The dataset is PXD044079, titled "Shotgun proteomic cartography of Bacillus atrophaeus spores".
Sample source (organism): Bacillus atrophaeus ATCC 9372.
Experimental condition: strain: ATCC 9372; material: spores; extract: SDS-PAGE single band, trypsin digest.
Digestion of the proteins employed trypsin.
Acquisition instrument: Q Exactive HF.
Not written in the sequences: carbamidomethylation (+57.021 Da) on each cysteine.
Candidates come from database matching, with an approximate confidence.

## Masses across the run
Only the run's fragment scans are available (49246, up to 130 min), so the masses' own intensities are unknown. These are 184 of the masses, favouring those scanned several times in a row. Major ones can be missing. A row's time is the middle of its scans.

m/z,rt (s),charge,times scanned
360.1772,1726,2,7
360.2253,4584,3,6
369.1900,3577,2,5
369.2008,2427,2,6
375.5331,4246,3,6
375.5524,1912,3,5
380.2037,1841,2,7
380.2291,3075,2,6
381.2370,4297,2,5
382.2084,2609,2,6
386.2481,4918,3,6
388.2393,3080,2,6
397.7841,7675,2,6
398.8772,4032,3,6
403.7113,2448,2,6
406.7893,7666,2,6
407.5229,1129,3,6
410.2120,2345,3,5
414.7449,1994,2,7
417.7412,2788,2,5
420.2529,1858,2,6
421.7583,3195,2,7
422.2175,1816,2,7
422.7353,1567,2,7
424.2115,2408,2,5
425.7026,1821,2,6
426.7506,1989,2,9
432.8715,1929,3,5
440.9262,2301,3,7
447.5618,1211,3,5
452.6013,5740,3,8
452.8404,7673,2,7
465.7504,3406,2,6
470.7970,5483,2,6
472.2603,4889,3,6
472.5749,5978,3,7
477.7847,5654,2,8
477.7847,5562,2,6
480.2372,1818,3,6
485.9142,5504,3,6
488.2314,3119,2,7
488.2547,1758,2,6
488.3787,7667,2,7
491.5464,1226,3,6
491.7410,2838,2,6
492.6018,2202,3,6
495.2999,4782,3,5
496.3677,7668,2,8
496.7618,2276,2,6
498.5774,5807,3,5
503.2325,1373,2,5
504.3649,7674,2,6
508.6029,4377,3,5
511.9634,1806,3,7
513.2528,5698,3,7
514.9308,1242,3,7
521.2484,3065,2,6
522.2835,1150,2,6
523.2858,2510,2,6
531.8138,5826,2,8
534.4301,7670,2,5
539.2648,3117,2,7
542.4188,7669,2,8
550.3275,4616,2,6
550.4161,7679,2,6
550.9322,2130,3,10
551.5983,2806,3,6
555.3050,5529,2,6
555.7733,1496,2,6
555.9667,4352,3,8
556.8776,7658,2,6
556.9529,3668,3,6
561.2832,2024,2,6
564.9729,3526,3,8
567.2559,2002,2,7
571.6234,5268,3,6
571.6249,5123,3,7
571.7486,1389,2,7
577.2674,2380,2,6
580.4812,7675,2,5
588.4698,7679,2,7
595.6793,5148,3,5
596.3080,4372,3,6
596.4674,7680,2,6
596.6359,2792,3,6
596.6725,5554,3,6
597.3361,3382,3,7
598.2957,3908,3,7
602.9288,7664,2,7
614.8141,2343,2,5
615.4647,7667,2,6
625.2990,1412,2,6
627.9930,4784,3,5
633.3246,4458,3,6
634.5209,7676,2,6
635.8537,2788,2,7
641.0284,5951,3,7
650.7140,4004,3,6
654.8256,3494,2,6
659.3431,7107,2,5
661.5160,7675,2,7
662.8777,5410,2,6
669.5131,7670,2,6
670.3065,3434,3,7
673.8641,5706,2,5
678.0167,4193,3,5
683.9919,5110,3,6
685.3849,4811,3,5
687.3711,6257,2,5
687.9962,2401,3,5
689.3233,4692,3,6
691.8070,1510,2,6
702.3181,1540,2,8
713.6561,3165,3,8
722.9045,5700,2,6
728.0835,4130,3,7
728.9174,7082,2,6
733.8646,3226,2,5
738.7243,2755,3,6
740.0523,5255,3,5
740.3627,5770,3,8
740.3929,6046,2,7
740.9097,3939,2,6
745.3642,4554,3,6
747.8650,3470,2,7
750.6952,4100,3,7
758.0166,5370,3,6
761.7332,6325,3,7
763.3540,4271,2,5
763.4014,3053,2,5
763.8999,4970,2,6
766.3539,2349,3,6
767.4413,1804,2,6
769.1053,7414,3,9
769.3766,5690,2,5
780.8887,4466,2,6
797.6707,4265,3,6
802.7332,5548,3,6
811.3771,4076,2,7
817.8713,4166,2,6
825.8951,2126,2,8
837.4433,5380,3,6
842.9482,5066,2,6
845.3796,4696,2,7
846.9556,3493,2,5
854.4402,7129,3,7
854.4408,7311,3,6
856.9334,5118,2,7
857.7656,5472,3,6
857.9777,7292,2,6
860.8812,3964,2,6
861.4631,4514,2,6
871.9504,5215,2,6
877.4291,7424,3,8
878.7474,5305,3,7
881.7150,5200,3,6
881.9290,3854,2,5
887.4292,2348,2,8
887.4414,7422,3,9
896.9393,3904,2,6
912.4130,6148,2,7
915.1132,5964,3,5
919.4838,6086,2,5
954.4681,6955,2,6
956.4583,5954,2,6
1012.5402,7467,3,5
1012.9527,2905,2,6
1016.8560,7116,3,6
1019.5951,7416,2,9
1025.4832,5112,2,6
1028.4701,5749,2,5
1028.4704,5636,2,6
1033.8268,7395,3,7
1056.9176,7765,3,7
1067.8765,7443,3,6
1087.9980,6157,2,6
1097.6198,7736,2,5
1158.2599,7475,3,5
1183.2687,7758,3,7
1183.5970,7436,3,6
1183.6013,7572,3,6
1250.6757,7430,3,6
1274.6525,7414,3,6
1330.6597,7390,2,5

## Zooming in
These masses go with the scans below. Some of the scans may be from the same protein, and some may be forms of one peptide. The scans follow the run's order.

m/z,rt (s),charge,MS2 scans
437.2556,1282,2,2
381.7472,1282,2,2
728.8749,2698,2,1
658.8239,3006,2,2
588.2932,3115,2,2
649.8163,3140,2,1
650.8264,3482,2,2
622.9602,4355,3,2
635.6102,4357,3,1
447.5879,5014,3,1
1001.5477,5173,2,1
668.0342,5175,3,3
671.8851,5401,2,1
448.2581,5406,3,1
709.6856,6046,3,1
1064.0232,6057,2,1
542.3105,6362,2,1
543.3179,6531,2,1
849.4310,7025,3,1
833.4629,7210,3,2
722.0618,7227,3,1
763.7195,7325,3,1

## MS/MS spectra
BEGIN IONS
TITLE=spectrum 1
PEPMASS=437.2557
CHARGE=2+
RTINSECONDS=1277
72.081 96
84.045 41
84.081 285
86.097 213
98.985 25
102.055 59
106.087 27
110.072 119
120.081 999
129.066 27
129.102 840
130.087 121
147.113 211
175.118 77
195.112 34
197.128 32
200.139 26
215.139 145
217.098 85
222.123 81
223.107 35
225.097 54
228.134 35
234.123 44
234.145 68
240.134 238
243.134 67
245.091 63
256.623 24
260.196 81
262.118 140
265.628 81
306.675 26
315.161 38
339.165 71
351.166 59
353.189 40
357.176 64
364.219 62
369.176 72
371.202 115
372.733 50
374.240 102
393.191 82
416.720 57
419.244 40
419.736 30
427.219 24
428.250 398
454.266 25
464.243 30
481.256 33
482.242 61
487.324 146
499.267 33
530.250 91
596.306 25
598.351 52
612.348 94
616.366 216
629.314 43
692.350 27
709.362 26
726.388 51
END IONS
Interpreted peaks:
- 147.113: y1
- 260.196: y2
- 374.240: y3
- 487.324: y4
- 616.366: y5
- 372.733: y6^2
- 129.102: y1-H2O
- 130.087: y1-NH3
- 598.351: y5-H2O
- 364.219: y6-NH3^2
- 240.134: b2-H2O
- 369.176: b3-H2O
- 596.306: b5-H2O
- 102.055: a1
- 428.250: precursor-H2O^2
- 339.165: internal ELN-H2O
- 357.176: internal ELN
- 84.045: Imm-E-H2O
- 84.081: Imm-K-NH3
- 86.097: Imm-L/I
Peptide candidates:
1) EKELNLK - 0.99
Source protein: Imidazolonepropionase (hutI, A0ABN3ZFY3)

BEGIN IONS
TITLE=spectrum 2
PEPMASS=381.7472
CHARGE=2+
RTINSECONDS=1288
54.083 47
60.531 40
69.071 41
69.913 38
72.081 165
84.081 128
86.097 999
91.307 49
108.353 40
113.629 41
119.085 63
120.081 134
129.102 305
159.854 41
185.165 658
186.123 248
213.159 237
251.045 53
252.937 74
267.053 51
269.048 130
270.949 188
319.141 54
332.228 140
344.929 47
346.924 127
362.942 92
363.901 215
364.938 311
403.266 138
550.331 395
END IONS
Interpreted peaks:
- 332.228: y3
- 403.266: y4
- 550.331: y5
- 213.159: b2
- 129.102: y1-H2O
- 185.165: a2
- 186.123: internal GK
- 72.081: Imm-V
- 84.081: Imm-K-NH3
- 86.097: Imm-L/I
- 120.081: Imm-F
Peptide candidates:
1) IVFAGKK - 0.95
Source protein: Imidazolonepropionase (hutI, A0ABN3ZFY3)

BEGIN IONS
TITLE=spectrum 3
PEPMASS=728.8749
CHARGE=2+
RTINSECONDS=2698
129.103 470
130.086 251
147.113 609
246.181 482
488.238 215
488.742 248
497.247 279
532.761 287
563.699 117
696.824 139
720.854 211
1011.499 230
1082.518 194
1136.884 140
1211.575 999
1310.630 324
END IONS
Interpreted peaks:
- 147.113: y1
- 246.181: y2
- 1011.499: b9
- 1082.518: b10
- 1211.575: b11
- 1310.630: b12
- 129.103: y1-H2O
- 130.086: y1-NH3
- 497.247: b9-H2O^2
- 532.761: b10-H2O^2
Peptide candidates:
1) RMLSYGTTTAEVK - 0.80
Source protein: Imidazolonepropionase (hutI, A0ABN3ZFY3), if the peptide is right

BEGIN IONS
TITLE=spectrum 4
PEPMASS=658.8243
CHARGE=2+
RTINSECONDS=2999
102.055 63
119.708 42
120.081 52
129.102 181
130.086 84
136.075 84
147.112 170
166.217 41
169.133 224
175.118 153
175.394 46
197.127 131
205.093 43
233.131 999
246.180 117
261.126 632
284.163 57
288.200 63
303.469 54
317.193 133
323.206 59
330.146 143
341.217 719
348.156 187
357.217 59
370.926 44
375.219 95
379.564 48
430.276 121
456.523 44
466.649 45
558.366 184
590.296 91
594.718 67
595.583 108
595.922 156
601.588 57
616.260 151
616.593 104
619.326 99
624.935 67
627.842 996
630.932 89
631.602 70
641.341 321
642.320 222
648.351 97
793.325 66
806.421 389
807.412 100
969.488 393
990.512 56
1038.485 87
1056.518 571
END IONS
Interpreted peaks:
- 147.112: y1
- 246.180: y2
- 375.219: y3
- 648.351: y6
- 806.421: y8
- 969.488: y9
- 1056.518: y10
- 261.126: b2
- 348.156: b3
- 129.102: y1-H2O
- 130.086: y1-NH3
- 357.217: y3-H2O
- 197.127: b2-CH4SO
- 330.146: b3-H2O
- 233.131: a2
- 102.055: Imm-E
- 136.075: Imm-Y
Peptide candidates:
1) M[+15.9949]LSYGTTTAEVK - 0.99
Source protein: Imidazolonepropionase (hutI, A0ABN3ZFY3)

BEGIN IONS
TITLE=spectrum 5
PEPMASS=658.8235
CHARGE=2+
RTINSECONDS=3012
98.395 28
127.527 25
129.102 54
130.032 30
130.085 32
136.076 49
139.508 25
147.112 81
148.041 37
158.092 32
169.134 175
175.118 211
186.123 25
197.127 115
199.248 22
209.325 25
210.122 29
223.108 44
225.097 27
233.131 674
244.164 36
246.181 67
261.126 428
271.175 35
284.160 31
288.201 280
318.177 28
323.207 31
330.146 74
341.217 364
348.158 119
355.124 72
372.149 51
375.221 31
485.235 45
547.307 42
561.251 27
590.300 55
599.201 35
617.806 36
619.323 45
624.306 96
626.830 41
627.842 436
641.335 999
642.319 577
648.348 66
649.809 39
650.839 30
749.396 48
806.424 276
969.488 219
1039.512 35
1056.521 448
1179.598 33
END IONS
Same precursor as scan 4 and at about the same time. Shared peaks include scan 4's b3, y1, y2, y3, y6, y8, y9 and y10.
Interpreted peaks:
- 147.112: y1
- 246.181: y2
- 375.221: y3
- 547.307: y5
- 648.348: y6
- 749.396: y7
- 806.424: y8
- 969.488: y9
- 1056.521: y10
- 261.126: b2
- 348.158: b3
- 129.102: y1-H2O
- 130.085: y1-NH3
- 197.127: b2-CH4SO
- 284.160: b3-CH4SO
- 330.146: b3-H2O
- 233.131: a2
- 649.809: precursor-H2O^2
- 136.076: Imm-Y
Peptide candidates:
1) M[+15.9949]LSYGTTTAEVK - 0.99
Source protein: Imidazolonepropionase (hutI, A0ABN3ZFY3)

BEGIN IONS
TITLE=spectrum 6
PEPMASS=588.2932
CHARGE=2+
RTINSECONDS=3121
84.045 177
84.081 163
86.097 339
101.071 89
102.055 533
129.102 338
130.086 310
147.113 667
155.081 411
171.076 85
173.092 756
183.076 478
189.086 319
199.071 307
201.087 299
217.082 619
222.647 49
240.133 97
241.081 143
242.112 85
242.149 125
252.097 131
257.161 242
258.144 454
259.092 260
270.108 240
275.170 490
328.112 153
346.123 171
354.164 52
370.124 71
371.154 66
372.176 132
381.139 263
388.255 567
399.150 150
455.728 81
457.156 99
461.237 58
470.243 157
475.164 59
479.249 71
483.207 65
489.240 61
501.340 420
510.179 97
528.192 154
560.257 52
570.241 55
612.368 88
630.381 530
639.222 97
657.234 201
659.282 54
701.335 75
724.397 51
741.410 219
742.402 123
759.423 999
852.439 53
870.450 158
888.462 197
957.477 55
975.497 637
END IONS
Interpreted peaks:
- 147.113: y1
- 275.170: y2
- 388.255: y3
- 501.340: y4
- 630.381: y5
- 759.423: y6
- 888.462: y7
- 975.497: y8
- 201.087: b2
- 129.102: y1-H2O
- 130.086: y1-NH3
- 257.161: y2-H2O
- 258.144: y2-NH3
- 612.368: y5-H2O
- 741.410: y6-H2O
- 742.402: y6-NH3
- 870.450: y7-H2O
- 479.249: y8-H2O^2
- 183.076: b2-H2O
- 270.108: b3-H2O
- 399.150: b4-H2O
- 528.192: b5-H2O
- 657.234: b6-H2O
- 102.055: a1
- 173.092: a2
- 189.086: internal SE-CO
- 199.071: internal SE-H2O
- 217.082: internal SE
- 241.081: internal EE-H2O
- 242.149: internal LQ
- 259.092: internal EE
- 328.112: internal SEE-H2O
- 346.123: internal SEE
- 354.164: internal EEL-H2O
- 372.176: internal EEL
- 475.164: internal SEEE
- 84.045: Imm-E-H2O
- 84.081: Imm-K-NH3
- 86.097: Imm-L/I
- 101.071: Imm-Q
Peptide candidates:
1) EASEEELLQK - 0.99
Source protein: Imidazolonepropionase (hutI, A0ABN3ZFY3)

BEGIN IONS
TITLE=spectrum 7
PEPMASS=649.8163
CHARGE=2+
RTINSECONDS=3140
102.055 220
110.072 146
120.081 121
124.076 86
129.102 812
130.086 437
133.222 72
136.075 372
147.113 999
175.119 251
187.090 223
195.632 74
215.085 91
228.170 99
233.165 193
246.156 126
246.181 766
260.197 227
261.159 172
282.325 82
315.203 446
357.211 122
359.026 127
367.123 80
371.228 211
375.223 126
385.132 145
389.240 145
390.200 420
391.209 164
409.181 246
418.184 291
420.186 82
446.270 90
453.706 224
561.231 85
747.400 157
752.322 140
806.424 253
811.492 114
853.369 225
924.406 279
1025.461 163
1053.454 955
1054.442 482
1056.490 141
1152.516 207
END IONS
Against scan 5, the neutral mass is about 18.01 Da lighter. The peaks in common include that scan's y1, y2, y3 and y8.
Interpreted peaks:
- 147.113: y1
- 246.181: y2
- 375.223: y3
- 446.270: y4
- 806.424: y8
- 752.322: b7
- 853.369: b8
- 924.406: b9
- 1053.454: b10
- 1152.516: b11
- 129.102: y1-H2O
- 130.086: y1-NH3
- 228.170: y2-H2O
- 357.211: y3-H2O
- 1025.461: a10
- 102.055: Imm-E
- 136.075: Imm-Y
Peptide candidates:
1) M[+15.9949]LS[-18.0106]YGTTTAEVK - 0.80
Source protein: Imidazolonepropionase (hutI, A0ABN3ZFY3), if the peptide is right

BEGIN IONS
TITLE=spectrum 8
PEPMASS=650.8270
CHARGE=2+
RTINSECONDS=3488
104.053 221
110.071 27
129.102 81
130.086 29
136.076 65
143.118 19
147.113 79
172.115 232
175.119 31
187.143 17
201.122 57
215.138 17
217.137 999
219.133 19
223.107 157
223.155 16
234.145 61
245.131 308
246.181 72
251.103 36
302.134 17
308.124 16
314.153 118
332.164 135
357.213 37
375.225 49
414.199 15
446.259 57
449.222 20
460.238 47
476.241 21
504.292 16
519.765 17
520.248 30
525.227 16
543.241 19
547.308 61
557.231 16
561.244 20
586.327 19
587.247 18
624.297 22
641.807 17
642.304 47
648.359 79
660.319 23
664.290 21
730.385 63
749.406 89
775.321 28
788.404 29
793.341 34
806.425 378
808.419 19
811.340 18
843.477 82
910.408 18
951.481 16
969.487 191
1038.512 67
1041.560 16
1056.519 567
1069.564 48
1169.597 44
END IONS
Compared with scan 5, this peptide measures about 15.99 Da lighter. Recurring here: scan 5's y2, y3, y5, y6, y7, y8, y9 and y10. Shifted by that mass: scan 5's b2 to 245.131, b3 to 332.164.
Interpreted peaks:
- 147.113: y1
- 246.181: y2
- 375.225: y3
- 446.259: y4
- 547.308: y5
- 648.359: y6
- 749.406: y7
- 806.425: y8
- 969.487: y9
- 1056.519: y10
- 1169.597: y11
- 245.131: b2
- 332.164: b3
- 129.102: y1-H2O
- 130.086: y1-NH3
- 357.213: y3-H2O
- 951.481: y9-H2O
- 476.241: y9-H2O^2
- 1038.512: y10-H2O
- 520.248: y10-NH3^2
- 314.153: b3-H2O
- 217.137: a2
- 201.122: internal LS
- 223.107: internal SY-CO
- 251.103: internal SY
- 302.134: internal TAE
- 308.124: internal SYG
- 104.053: Imm-M
- 136.076: Imm-Y
Peptide candidates:
1) MLSYGTTTAEVK - 0.99
Source protein: Imidazolonepropionase (hutI, A0ABN3ZFY3)

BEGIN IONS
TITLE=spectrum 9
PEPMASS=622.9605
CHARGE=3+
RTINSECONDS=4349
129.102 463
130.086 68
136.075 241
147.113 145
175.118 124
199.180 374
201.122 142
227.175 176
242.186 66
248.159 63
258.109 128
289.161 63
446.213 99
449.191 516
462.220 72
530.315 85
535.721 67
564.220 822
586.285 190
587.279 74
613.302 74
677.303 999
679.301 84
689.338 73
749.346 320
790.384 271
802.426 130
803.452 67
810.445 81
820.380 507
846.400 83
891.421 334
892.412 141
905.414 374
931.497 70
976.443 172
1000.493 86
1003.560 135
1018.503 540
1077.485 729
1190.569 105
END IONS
Interpreted peaks:
- 175.118: y1
- 289.161: y3
- 449.191: y4
- 564.220: y5
- 677.303: y6
- 790.384: y7
- 905.414: y8
- 976.443: y9
- 586.285: b6
- 749.346: b7
- 820.380: b8
- 891.421: b9
- 446.213: b9^2
- 1077.485: b11
- 1190.569: b12
- 587.279: b12-NH3^2
- 199.180: internal II-CO
- 227.175: internal II
- 258.109: internal GAE
- 136.075: Imm-Y
Peptide candidates:
1) KGAEAEYAAADIIDCGGR - 0.99
Source protein: Imidazolonepropionase (hutI, A0ABN3ZFY3)

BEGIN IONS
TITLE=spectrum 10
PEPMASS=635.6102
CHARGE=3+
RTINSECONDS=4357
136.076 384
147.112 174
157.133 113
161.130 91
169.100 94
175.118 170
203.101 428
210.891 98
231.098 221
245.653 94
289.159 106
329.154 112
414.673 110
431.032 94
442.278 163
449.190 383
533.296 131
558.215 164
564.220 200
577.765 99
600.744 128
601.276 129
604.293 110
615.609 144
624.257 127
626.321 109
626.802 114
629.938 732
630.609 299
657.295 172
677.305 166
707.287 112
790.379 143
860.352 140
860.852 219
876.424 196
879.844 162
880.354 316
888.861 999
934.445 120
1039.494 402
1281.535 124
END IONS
Interpreted peaks:
- 175.118: y1
- 289.159: y3
- 449.190: y4
- 564.220: y5
- 677.305: y6
- 790.379: y7
- 860.352: y16^2
- 888.861: y17^2
- 558.215: b11^2
- 879.844: y17-H2O^2
- 880.354: y17-NH3^2
- 169.100: b2-NH3
- 629.938: precursor-NH3^3
- 136.076: Imm-Y
- 860.852: y16^2 iso1
Peptide candidates:
1) KGAEAEYAAADIIDCGGR with a calcium ion in place of two protons (+37.947 Da); the site is not settled - 0.40
Source protein: Imidazolonepropionase (hutI, A0ABN3ZFY3), if the peptide is right

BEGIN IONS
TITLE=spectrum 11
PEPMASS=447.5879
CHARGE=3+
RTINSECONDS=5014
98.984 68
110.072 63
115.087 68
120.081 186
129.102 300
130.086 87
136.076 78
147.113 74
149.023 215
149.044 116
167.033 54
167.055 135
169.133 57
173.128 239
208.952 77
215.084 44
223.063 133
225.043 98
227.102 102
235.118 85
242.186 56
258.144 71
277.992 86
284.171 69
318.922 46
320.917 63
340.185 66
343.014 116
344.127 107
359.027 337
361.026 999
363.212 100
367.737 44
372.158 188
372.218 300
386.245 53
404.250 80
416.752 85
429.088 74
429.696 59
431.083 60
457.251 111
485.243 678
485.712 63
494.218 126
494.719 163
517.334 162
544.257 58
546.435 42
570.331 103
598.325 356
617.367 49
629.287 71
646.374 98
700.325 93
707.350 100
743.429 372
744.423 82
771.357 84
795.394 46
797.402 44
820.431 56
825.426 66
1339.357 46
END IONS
Interpreted peaks:
- 147.113: y1
- 404.250: y3
- 517.334: y4
- 646.374: y5
- 743.429: y6
- 372.218: y6^2
- 372.158: b3
- 485.243: b4
- 598.325: b5
- 129.102: y1-H2O
- 130.086: y1-NH3
- 258.144: y2-H2O
- 363.212: y6-H2O^2
- 457.251: a4
- 570.331: a5
- 340.185: internal LPE
Peptide candidates:
1) M[+15.9949]LE[-18.0106]LLPEIKEK - 0.85
Source protein: Imidazolonepropionase (hutI, A0ABN3ZFY3)

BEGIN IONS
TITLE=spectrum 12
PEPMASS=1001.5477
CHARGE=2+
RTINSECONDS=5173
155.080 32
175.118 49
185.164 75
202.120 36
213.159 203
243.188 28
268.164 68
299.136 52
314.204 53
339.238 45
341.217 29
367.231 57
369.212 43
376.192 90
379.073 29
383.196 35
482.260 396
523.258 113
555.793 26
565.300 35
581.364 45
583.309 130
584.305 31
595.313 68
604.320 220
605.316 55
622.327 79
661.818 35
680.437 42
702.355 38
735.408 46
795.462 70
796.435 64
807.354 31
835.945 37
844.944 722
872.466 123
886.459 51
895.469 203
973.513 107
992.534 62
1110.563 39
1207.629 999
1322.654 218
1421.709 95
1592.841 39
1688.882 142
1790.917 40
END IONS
Interpreted peaks:
- 175.118: y1
- 376.192: y4
- 523.258: y5
- 622.327: y6
- 735.408: y7
- 872.466: y8
- 973.513: y9
- 1110.563: y10
- 555.793: y10^2
- 1207.629: y11
- 604.320: y11^2
- 1322.654: y12
- 1421.709: y13
- 1688.882: y16
- 844.944: y16^2
- 895.469: y17^2
- 213.159: b2
- 314.204: b3
- 581.364: b6
- 680.437: b7
- 795.462: b8
- 595.313: y11-H2O^2
- 702.355: y13-H2O^2
- 835.945: y16-H2O^2
- 886.459: y17-H2O^2
- 185.164: a2
- 992.534: precursor-H2O^2
- 155.080: internal PG
- 268.164: internal PGL
- 367.231: internal PGLV
- 369.212: internal TPGL
- 482.260: internal PGLVD
Peptide candidates:
1) LVTPGLVDPHTHLVFGGSR - 0.99
Source protein: Imidazolonepropionase (hutI, A0ABN3ZFY3)

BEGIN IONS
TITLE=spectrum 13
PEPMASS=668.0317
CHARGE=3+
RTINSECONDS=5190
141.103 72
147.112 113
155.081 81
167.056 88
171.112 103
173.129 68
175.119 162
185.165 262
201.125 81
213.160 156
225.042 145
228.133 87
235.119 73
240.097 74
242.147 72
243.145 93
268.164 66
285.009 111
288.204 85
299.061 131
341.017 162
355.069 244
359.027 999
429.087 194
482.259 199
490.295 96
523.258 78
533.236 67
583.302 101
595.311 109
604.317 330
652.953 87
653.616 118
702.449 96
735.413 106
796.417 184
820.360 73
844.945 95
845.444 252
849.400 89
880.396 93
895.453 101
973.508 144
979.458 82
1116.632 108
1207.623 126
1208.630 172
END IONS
The same neutral mass as scan 12, in a different charge state and at about the same time. Shared peaks include that scan's y1, y5, y7, y9, y11, y11^2, y16^2 and y17^2.
Interpreted peaks:
- 175.119: y1
- 523.258: y5
- 735.413: y7
- 973.508: y9
- 1207.623: y11
- 604.317: y11^2
- 796.417: y15^2
- 844.945: y16^2
- 895.453: y17^2
- 213.160: b2
- 595.311: y11-H2O^2
- 185.165: a2
- 268.164: internal PGL
- 482.259: internal PGLVD
- 1208.630: y11 iso1
Peptide candidates:
1) LVTPGLVDPHTHLVFGGSR - 0.90
Source protein: Imidazolonepropionase (hutI, A0ABN3ZFY3)

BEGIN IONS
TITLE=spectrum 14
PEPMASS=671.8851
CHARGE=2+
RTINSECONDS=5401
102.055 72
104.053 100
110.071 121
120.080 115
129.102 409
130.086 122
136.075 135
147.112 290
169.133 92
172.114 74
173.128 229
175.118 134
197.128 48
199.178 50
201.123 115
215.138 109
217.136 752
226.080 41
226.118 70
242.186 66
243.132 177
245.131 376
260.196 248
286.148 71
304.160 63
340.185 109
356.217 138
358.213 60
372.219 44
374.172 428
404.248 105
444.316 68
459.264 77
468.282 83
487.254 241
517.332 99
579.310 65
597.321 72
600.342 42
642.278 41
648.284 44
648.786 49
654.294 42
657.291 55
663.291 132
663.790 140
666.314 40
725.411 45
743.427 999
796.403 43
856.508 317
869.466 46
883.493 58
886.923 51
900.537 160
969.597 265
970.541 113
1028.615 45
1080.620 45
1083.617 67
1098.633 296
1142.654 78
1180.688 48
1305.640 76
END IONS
Relative to scan 11, the neutral mass is about 2.01 Da heavier. Recurring here: scan 11's y1, y3, y4, y6 and y6^2. Shifted by that mass: scan 11's b3 to 374.172, b4 to 487.254, b5 to 600.342.
Interpreted peaks:
- 147.112: y1
- 404.248: y3
- 517.332: y4
- 743.427: y6
- 372.219: y6^2
- 856.508: y7
- 969.597: y8
- 1098.633: y9
- 245.131: b2
- 374.172: b3
- 487.254: b4
- 600.342: b5
- 129.102: y1-H2O
- 130.086: y1-NH3
- 725.411: y6-H2O
- 1080.620: y9-H2O
- 217.136: a2
- 459.264: a4
- 215.138: internal LE-CO
- 242.186: internal IK
- 243.132: internal LE
- 340.185: internal LPE
- 356.217: internal LEL
- 468.282: internal PEIK
- 597.321: internal PEIKE
- 102.055: Imm-E
- 104.053: Imm-M
Peptide candidates:
1) MLELLPEIKEK - 0.99
Source protein: Imidazolonepropionase (hutI, A0ABN3ZFY3)

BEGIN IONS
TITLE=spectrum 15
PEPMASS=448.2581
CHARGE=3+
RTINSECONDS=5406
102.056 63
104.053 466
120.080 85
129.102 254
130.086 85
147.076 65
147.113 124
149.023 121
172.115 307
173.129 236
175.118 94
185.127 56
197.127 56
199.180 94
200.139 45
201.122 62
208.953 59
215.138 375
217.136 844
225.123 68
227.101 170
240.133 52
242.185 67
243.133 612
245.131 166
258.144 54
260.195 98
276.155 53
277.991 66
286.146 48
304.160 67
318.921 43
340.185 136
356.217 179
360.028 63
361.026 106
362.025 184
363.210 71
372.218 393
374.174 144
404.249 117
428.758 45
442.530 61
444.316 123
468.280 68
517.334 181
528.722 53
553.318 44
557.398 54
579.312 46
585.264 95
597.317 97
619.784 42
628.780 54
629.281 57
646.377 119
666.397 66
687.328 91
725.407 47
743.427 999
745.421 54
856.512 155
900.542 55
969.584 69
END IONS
The same neutral mass as scan 14, in a different charge state and at about the same time. The peaks in common include scan 14's b2, b3, y1, y3, y4, y6, y6^2 and y7.
Interpreted peaks:
- 147.113: y1
- 276.155: y2
- 404.249: y3
- 517.334: y4
- 646.377: y5
- 743.427: y6
- 372.218: y6^2
- 856.512: y7
- 428.758: y7^2
- 245.131: b2
- 374.174: b3
- 129.102: y1-H2O
- 130.086: y1-NH3
- 258.144: y2-H2O
- 363.210: y6-H2O^2
- 217.136: a2
- 215.138: internal LE-CO
- 225.123: internal LE-H2O
- 227.101: internal PE
- 242.185: internal IK
- 243.133: internal LE
- 340.185: internal LPE
- 356.217: internal LEL
- 468.280: internal PEIK
- 102.056: Imm-E
- 104.053: Imm-M
Peptide candidates:
1) MLELLPEIKEK - 0.99
Source protein: Imidazolonepropionase (hutI, A0ABN3ZFY3)
Probable co-eluting peptide: SLNKEDVLAILK, charge 3, m/z 448.27; its peaks: b2 201.122, y2 260.195, y4 444.316, y5 557.398, b6 687.328, y8 900.542

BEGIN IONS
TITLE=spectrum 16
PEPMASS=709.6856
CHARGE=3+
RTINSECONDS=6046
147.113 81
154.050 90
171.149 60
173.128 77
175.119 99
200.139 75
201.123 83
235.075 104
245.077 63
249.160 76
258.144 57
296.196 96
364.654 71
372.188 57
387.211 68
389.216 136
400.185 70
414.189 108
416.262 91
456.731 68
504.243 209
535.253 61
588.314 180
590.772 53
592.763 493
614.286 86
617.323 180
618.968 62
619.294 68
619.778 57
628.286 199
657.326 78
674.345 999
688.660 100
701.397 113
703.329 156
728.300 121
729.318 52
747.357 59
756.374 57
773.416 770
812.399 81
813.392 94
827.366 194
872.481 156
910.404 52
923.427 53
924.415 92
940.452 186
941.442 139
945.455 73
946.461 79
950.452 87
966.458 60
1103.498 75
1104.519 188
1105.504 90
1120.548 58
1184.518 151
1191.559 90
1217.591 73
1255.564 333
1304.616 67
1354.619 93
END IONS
Interpreted peaks:
- 147.113: y1
- 389.216: y3
- 504.243: y4
- 617.323: y5
- 674.345: y6
- 773.416: y7
- 387.211: y7^2
- 872.481: y8
- 235.075: b2
- 728.300: b6
- 364.654: b6^2
- 827.366: b7
- 414.189: b7^2
- 940.452: b8
- 535.253: b9^2
- 1184.518: b10
- 592.763: b10^2
- 1255.564: b11
- 628.286: b11^2
- 1354.619: b12
- 812.399: b15^2
- 258.144: y2-NH3
- 372.188: y3-NH3
- 657.326: y6-NH3
- 756.374: y7-NH3
- 923.427: b8-NH3
- 1191.559: b11-CH4SO
- 619.778: b11-NH3^2
- 747.357: b14-NH3^2
- 245.077: internal ED
- 400.185: internal GIDN
Peptide candidates:
1) SM[+15.9949]QDLHVIEDAVVGIDNQK - 0.99
Source protein: Imidazolonepropionase (hutI, A0ABN3ZFY3)

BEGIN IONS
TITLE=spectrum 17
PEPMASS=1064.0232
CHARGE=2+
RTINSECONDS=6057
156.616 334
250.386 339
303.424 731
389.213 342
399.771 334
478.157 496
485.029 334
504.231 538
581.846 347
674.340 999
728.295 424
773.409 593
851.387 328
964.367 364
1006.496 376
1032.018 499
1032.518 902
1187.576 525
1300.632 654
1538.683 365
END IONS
Same neutral mass as scan 16, at another charge and at about the same time. The peaks in common include scan 16's b6, y3, y4, y6 and y7.
Interpreted peaks:
- 389.213: y3
- 504.231: y4
- 674.340: y6
- 773.409: y7
- 1187.576: y11
- 478.157: b4
- 728.295: b6
- 1032.018: precursor-CH4SO^2
- 1032.518: precursor-CH4SO^2 iso1
Peptide candidates:
1) SM[+15.9949]QDLHVIEDAVVGIDNQK - 0.90
Source protein: Imidazolonepropionase (hutI, A0ABN3ZFY3)

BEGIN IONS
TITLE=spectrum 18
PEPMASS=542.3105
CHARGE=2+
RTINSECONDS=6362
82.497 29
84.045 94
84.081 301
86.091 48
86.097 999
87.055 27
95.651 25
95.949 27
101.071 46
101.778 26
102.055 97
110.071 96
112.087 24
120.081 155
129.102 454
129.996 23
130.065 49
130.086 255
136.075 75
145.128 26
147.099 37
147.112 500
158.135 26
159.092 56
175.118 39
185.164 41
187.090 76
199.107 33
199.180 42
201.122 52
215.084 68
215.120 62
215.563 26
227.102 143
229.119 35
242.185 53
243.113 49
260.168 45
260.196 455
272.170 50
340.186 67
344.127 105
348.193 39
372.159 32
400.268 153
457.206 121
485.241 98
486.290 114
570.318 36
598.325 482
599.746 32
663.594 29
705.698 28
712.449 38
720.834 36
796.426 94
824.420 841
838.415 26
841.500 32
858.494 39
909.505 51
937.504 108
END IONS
Interpreted peaks:
- 147.112: y1
- 260.196: y2
- 486.290: y4
- 372.159: b3
- 485.241: b4
- 598.325: b5
- 824.420: b7
- 937.504: b8
- 129.102: y1-H2O
- 130.086: y1-NH3
- 242.185: y2-H2O
- 243.113: b2-H2O
- 796.426: a7
- 909.505: a8
- 199.107: internal PE-CO
- 227.102: internal PE
- 340.186: internal LPE
- 84.045: Imm-E-H2O
- 84.081: Imm-K-NH3
- 86.097: Imm-L/I
- 102.055: Imm-E
Peptide candidates:
1) M[+15.9949]LE[-18.0106]LLPEIK - 0.30
Source protein: Imidazolonepropionase (hutI, A0ABN3ZFY3), if the peptide is right

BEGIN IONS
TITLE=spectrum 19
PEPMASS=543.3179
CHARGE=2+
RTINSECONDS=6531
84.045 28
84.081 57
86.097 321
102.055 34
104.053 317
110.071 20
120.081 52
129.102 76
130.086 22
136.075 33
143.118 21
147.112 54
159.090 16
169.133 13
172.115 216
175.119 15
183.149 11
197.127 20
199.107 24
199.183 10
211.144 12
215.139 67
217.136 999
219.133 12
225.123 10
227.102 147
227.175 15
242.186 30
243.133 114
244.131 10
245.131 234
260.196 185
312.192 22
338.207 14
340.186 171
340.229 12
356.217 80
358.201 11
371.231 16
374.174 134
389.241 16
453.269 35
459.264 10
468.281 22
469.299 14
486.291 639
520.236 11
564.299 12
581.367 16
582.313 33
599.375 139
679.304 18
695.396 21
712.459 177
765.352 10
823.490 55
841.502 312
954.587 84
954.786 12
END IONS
Against scan 15, the neutral mass is about 257.13 Da lighter. Recurring here: scan 15's b2, b3 and y1. Shifted by that mass: scan 15's y4 to 260.196 (y2 here), y5 to 389.241 (y3 here), y6 to 486.291 (y4 here), y7 to 599.375 (y5 here).
Interpreted peaks:
- 147.112: y1
- 260.196: y2
- 389.241: y3
- 486.291: y4
- 599.375: y5
- 712.459: y6
- 841.502: y7
- 954.587: y8
- 245.131: b2
- 374.174: b3
- 129.102: y1-H2O
- 130.086: y1-NH3
- 242.186: y2-H2O
- 371.231: y3-H2O
- 468.281: y4-H2O
- 581.367: y5-H2O
- 823.490: y7-H2O
- 217.136: a2
- 183.149: internal LP-CO
- 199.107: internal PE-CO
- 211.144: internal LP
- 215.139: internal LE-CO
- 225.123: internal LE-H2O
- 227.102: internal PE
- 227.175: internal LL
- 243.133: internal LE
- 338.207: internal LEL-H2O
- 340.186: internal LPE
- 356.217: internal LEL
- 453.269: internal ELLP
- 469.299: internal LELL
- 84.045: Imm-E-H2O
- 84.081: Imm-K-NH3
- 86.097: Imm-L/I
- 102.055: Imm-E
- 104.053: Imm-M
Peptide candidates:
1) MLELLPEIK - 0.99
Source protein: Imidazolonepropionase (hutI, A0ABN3ZFY3)

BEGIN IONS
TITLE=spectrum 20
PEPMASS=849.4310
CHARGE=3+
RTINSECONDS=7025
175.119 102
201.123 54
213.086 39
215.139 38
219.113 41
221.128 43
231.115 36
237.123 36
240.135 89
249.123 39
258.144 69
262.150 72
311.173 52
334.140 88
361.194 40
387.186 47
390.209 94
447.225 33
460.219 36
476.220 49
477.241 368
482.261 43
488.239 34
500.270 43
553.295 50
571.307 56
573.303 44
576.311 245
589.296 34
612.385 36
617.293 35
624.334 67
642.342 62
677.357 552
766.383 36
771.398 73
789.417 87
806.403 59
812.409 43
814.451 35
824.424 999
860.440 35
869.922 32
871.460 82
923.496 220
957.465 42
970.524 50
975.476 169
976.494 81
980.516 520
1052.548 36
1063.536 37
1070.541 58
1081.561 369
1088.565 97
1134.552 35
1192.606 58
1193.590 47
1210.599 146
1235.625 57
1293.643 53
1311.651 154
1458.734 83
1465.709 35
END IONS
Interpreted peaks:
- 175.119: y1
- 262.150: y2
- 390.209: y3
- 477.241: y4
- 576.311: y5
- 677.357: y6
- 824.424: y7
- 923.496: y8
- 980.516: y9
- 1081.561: y10
- 1210.599: y11
- 1311.651: y12
- 1458.734: y13
- 258.144: b2
- 387.186: b3
- 500.270: b4
- 571.307: b5
- 642.342: b6
- 789.417: b7
- 860.440: b8
- 975.476: b9
- 488.239: b9^2
- 1088.565: b10
- 1235.625: b11
- 1465.709: b13
- 460.219: y4-NH3
- 1192.606: y11-H2O
- 1293.643: y12-H2O
- 240.135: b2-H2O
- 482.261: b4-H2O
- 553.295: b5-H2O
- 624.334: b6-H2O
- 771.398: b7-H2O
- 957.465: b9-H2O
- 1070.541: b10-H2O
- 1134.552: b21-NH3^2
- 201.123: internal TV
- 219.113: internal AF
- 221.128: internal FT-CO
- 249.123: internal FT
- 334.140: internal FAD
- 447.225: internal FADI
Peptide candidates:
1) EKELAAFADIFTETGVFTVSQSR - 0.99
Source protein: Imidazolonepropionase (hutI, A0ABN3ZFY3)

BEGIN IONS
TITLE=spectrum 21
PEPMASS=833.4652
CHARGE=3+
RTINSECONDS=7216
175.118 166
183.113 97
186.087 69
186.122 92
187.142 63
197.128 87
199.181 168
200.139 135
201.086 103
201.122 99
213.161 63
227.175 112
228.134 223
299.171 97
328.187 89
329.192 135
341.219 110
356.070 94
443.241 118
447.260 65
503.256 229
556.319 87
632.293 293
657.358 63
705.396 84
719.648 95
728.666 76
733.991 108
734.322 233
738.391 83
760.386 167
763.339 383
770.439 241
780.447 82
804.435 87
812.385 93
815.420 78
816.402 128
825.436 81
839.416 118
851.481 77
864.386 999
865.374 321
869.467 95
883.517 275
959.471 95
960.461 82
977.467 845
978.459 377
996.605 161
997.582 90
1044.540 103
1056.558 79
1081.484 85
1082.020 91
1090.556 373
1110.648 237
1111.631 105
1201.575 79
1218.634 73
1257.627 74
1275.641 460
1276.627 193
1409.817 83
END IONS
Interpreted peaks:
- 175.118: y1
- 329.192: y3
- 503.256: y5
- 632.293: y6
- 763.339: y7
- 864.386: y8
- 977.467: y9
- 1090.556: y10
- 1275.641: y12
- 200.139: b2
- 657.358: b6
- 770.439: b7
- 883.517: b8
- 996.605: b9
- 1110.648: b10
- 959.471: y9-H2O
- 1201.575: y11-NH3
- 1257.627: y12-H2O
- 183.113: b2-NH3
- 186.087: internal GQ
- 199.181: internal IL-CO
- 227.175: internal IL
- 228.134: internal IN
- 299.171: internal IGQ
- 341.219: internal LIN
Peptide candidates:
1) AKQIDTILINIGQLLTMESSGPR - 0.90
Source protein: Imidazolonepropionase (hutI, A0ABN3ZFY3)

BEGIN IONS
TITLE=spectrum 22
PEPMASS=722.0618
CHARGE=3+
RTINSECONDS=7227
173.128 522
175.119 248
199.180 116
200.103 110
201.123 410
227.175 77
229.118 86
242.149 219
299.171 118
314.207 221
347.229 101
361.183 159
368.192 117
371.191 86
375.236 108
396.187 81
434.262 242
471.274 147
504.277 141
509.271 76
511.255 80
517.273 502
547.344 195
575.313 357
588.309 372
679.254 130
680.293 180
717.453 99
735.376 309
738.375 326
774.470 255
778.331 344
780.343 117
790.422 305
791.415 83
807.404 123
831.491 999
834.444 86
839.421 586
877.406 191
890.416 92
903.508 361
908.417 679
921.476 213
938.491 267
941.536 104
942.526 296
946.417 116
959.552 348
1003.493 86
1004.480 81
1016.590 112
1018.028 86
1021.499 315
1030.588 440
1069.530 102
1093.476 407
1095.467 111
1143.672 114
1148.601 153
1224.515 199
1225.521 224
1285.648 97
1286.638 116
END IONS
Interpreted peaks:
- 347.229: y3
- 434.262: y4
- 547.344: y5
- 717.453: y7
- 774.470: y8
- 831.491: y9
- 959.552: y10
- 1030.588: y11
- 1143.672: y12
- 242.149: b2
- 299.171: b3
- 908.417: b8
- 1021.499: b9
- 941.536: y10-H2O
- 942.526: y10-NH3
- 471.274: y10-H2O^2
- 1003.493: b9-H2O
- 1004.480: b9-NH3
- 314.207: internal ILS
Peptide candidates:
1) IQGMSYLDILAQGGGILSTVK - 0.99
Source protein: Imidazolonepropionase (hutI, A0ABN3ZFY3)
Probable co-eluting peptide: DRYDEVVSEMVTYAESLR, charge 3, m/z 721.34; its peaks: y1 175.119, y3 375.236, y4 504.277, y5 575.313, y6 738.375, b6 778.331, y7 839.421, b7 877.406, y8 938.491, y9 1069.530, b9 1093.476, b10 1224.515

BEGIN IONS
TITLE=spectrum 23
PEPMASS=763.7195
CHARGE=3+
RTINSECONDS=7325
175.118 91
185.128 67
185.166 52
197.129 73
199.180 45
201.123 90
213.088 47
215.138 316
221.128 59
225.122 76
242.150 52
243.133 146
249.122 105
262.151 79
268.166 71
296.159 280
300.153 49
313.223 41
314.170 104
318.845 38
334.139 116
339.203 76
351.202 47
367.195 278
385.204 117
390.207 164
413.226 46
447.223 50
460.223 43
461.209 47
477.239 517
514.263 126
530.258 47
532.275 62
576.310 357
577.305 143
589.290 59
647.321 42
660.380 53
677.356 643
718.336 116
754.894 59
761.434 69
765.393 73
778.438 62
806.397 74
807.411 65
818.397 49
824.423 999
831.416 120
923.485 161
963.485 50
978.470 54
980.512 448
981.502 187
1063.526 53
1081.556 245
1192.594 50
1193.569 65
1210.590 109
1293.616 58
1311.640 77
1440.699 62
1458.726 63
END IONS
Against scan 20, this peptide measures about 257.13 Da lighter. Recurring here: that scan's y6, y7, y8, y9, y10, y11, y12 and y13. Shifted by that mass: that scan's b4 to 243.133 (b2 here), b5 to 314.170 (b3 here), b6 to 385.204 (b4 here), b7 to 532.275 (b5 here), b9 to 718.336 (b7 here).
Interpreted peaks:
- 175.118: y1
- 262.151: y2
- 390.207: y3
- 477.239: y4
- 576.310: y5
- 677.356: y6
- 824.423: y7
- 923.485: y8
- 980.512: y9
- 1081.556: y10
- 1210.590: y11
- 1311.640: y12
- 1458.726: y13
- 243.133: b2
- 314.170: b3
- 385.204: b4
- 532.275: b5
- 718.336: b7
- 831.416: b8
- 963.485: y9-NH3
- 1192.594: y11-H2O
- 1193.569: y11-NH3
- 647.321: y12-H2O^2
- 1440.699: y13-H2O
- 225.122: b2-H2O
- 296.159: b3-H2O
- 367.195: b4-H2O
- 514.263: b5-H2O
- 215.138: a2
- 185.128: internal LA
- 201.123: internal TV
- 221.128: internal FT-CO
- 249.122: internal FT
- 300.153: internal ADI
- 334.139: internal FAD
- 447.223: internal FADI
Peptide candidates:
1) ELAAFADIFTETGVFTVSQSR - 0.99
Source protein: Imidazolonepropionase (hutI, A0ABN3ZFY3)

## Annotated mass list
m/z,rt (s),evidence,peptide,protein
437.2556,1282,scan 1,EKELNLK,hutI
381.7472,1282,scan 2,IVFAGKK,hutI
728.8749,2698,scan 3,RMLSYGTTTAEVK (uncertain),"hutI, if the peptide is right"
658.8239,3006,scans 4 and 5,M[+15.9949]LSYGTTTAEVK,hutI
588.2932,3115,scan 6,EASEEELLQK,hutI
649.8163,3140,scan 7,M[+15.9949]LS[-18.0106]YGTTTAEVK (uncertain),"hutI, if the peptide is right"
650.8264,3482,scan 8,MLSYGTTTAEVK,hutI
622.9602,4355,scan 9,KGAEAEYAAADIIDCGGR,hutI
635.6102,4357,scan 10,KGAEAEYAAADIIDCGGR with a calcium ion in place of two protons (+37.947 Da) (unlocalised) (only a guess),"hutI, if the peptide is right"
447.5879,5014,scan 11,M[+15.9949]LE[-18.0106]LLPEIKEK,hutI
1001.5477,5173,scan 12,LVTPGLVDPHTHLVFGGSR,hutI
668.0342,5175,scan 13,LVTPGLVDPHTHLVFGGSR,hutI
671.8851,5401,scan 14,MLELLPEIKEK,hutI
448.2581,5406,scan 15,MLELLPEIKEK,hutI
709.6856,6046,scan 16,SM[+15.9949]QDLHVIEDAVVGIDNQK,hutI
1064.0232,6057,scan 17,SM[+15.9949]QDLHVIEDAVVGIDNQK,hutI
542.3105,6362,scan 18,M[+15.9949]LE[-18.0106]LLPEIK (only a guess),"hutI, if the peptide is right"
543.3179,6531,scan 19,MLELLPEIK,hutI
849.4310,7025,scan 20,EKELAAFADIFTETGVFTVSQSR,hutI
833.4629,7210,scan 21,AKQIDTILINIGQLLTMESSGPR,hutI
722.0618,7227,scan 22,IQGMSYLDILAQGGGILSTVK,hutI
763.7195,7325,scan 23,ELAAFADIFTETGVFTVSQSR,hutI

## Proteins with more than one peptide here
- Scans 1, 2, 4, 5, 6, 8, 9, 11, 12, 13, 14, 15, 16, 17, 19, 20, 21, 22 and 23: 13 peptides of Imidazolonepropionase (hutI, A0ABN3ZFY3). These scans cover residues 2-24, 28-117, 121-130, 138-149 and 202-233 of its 421 residues. Scans 3, 7, 10 and 18 may belong here too.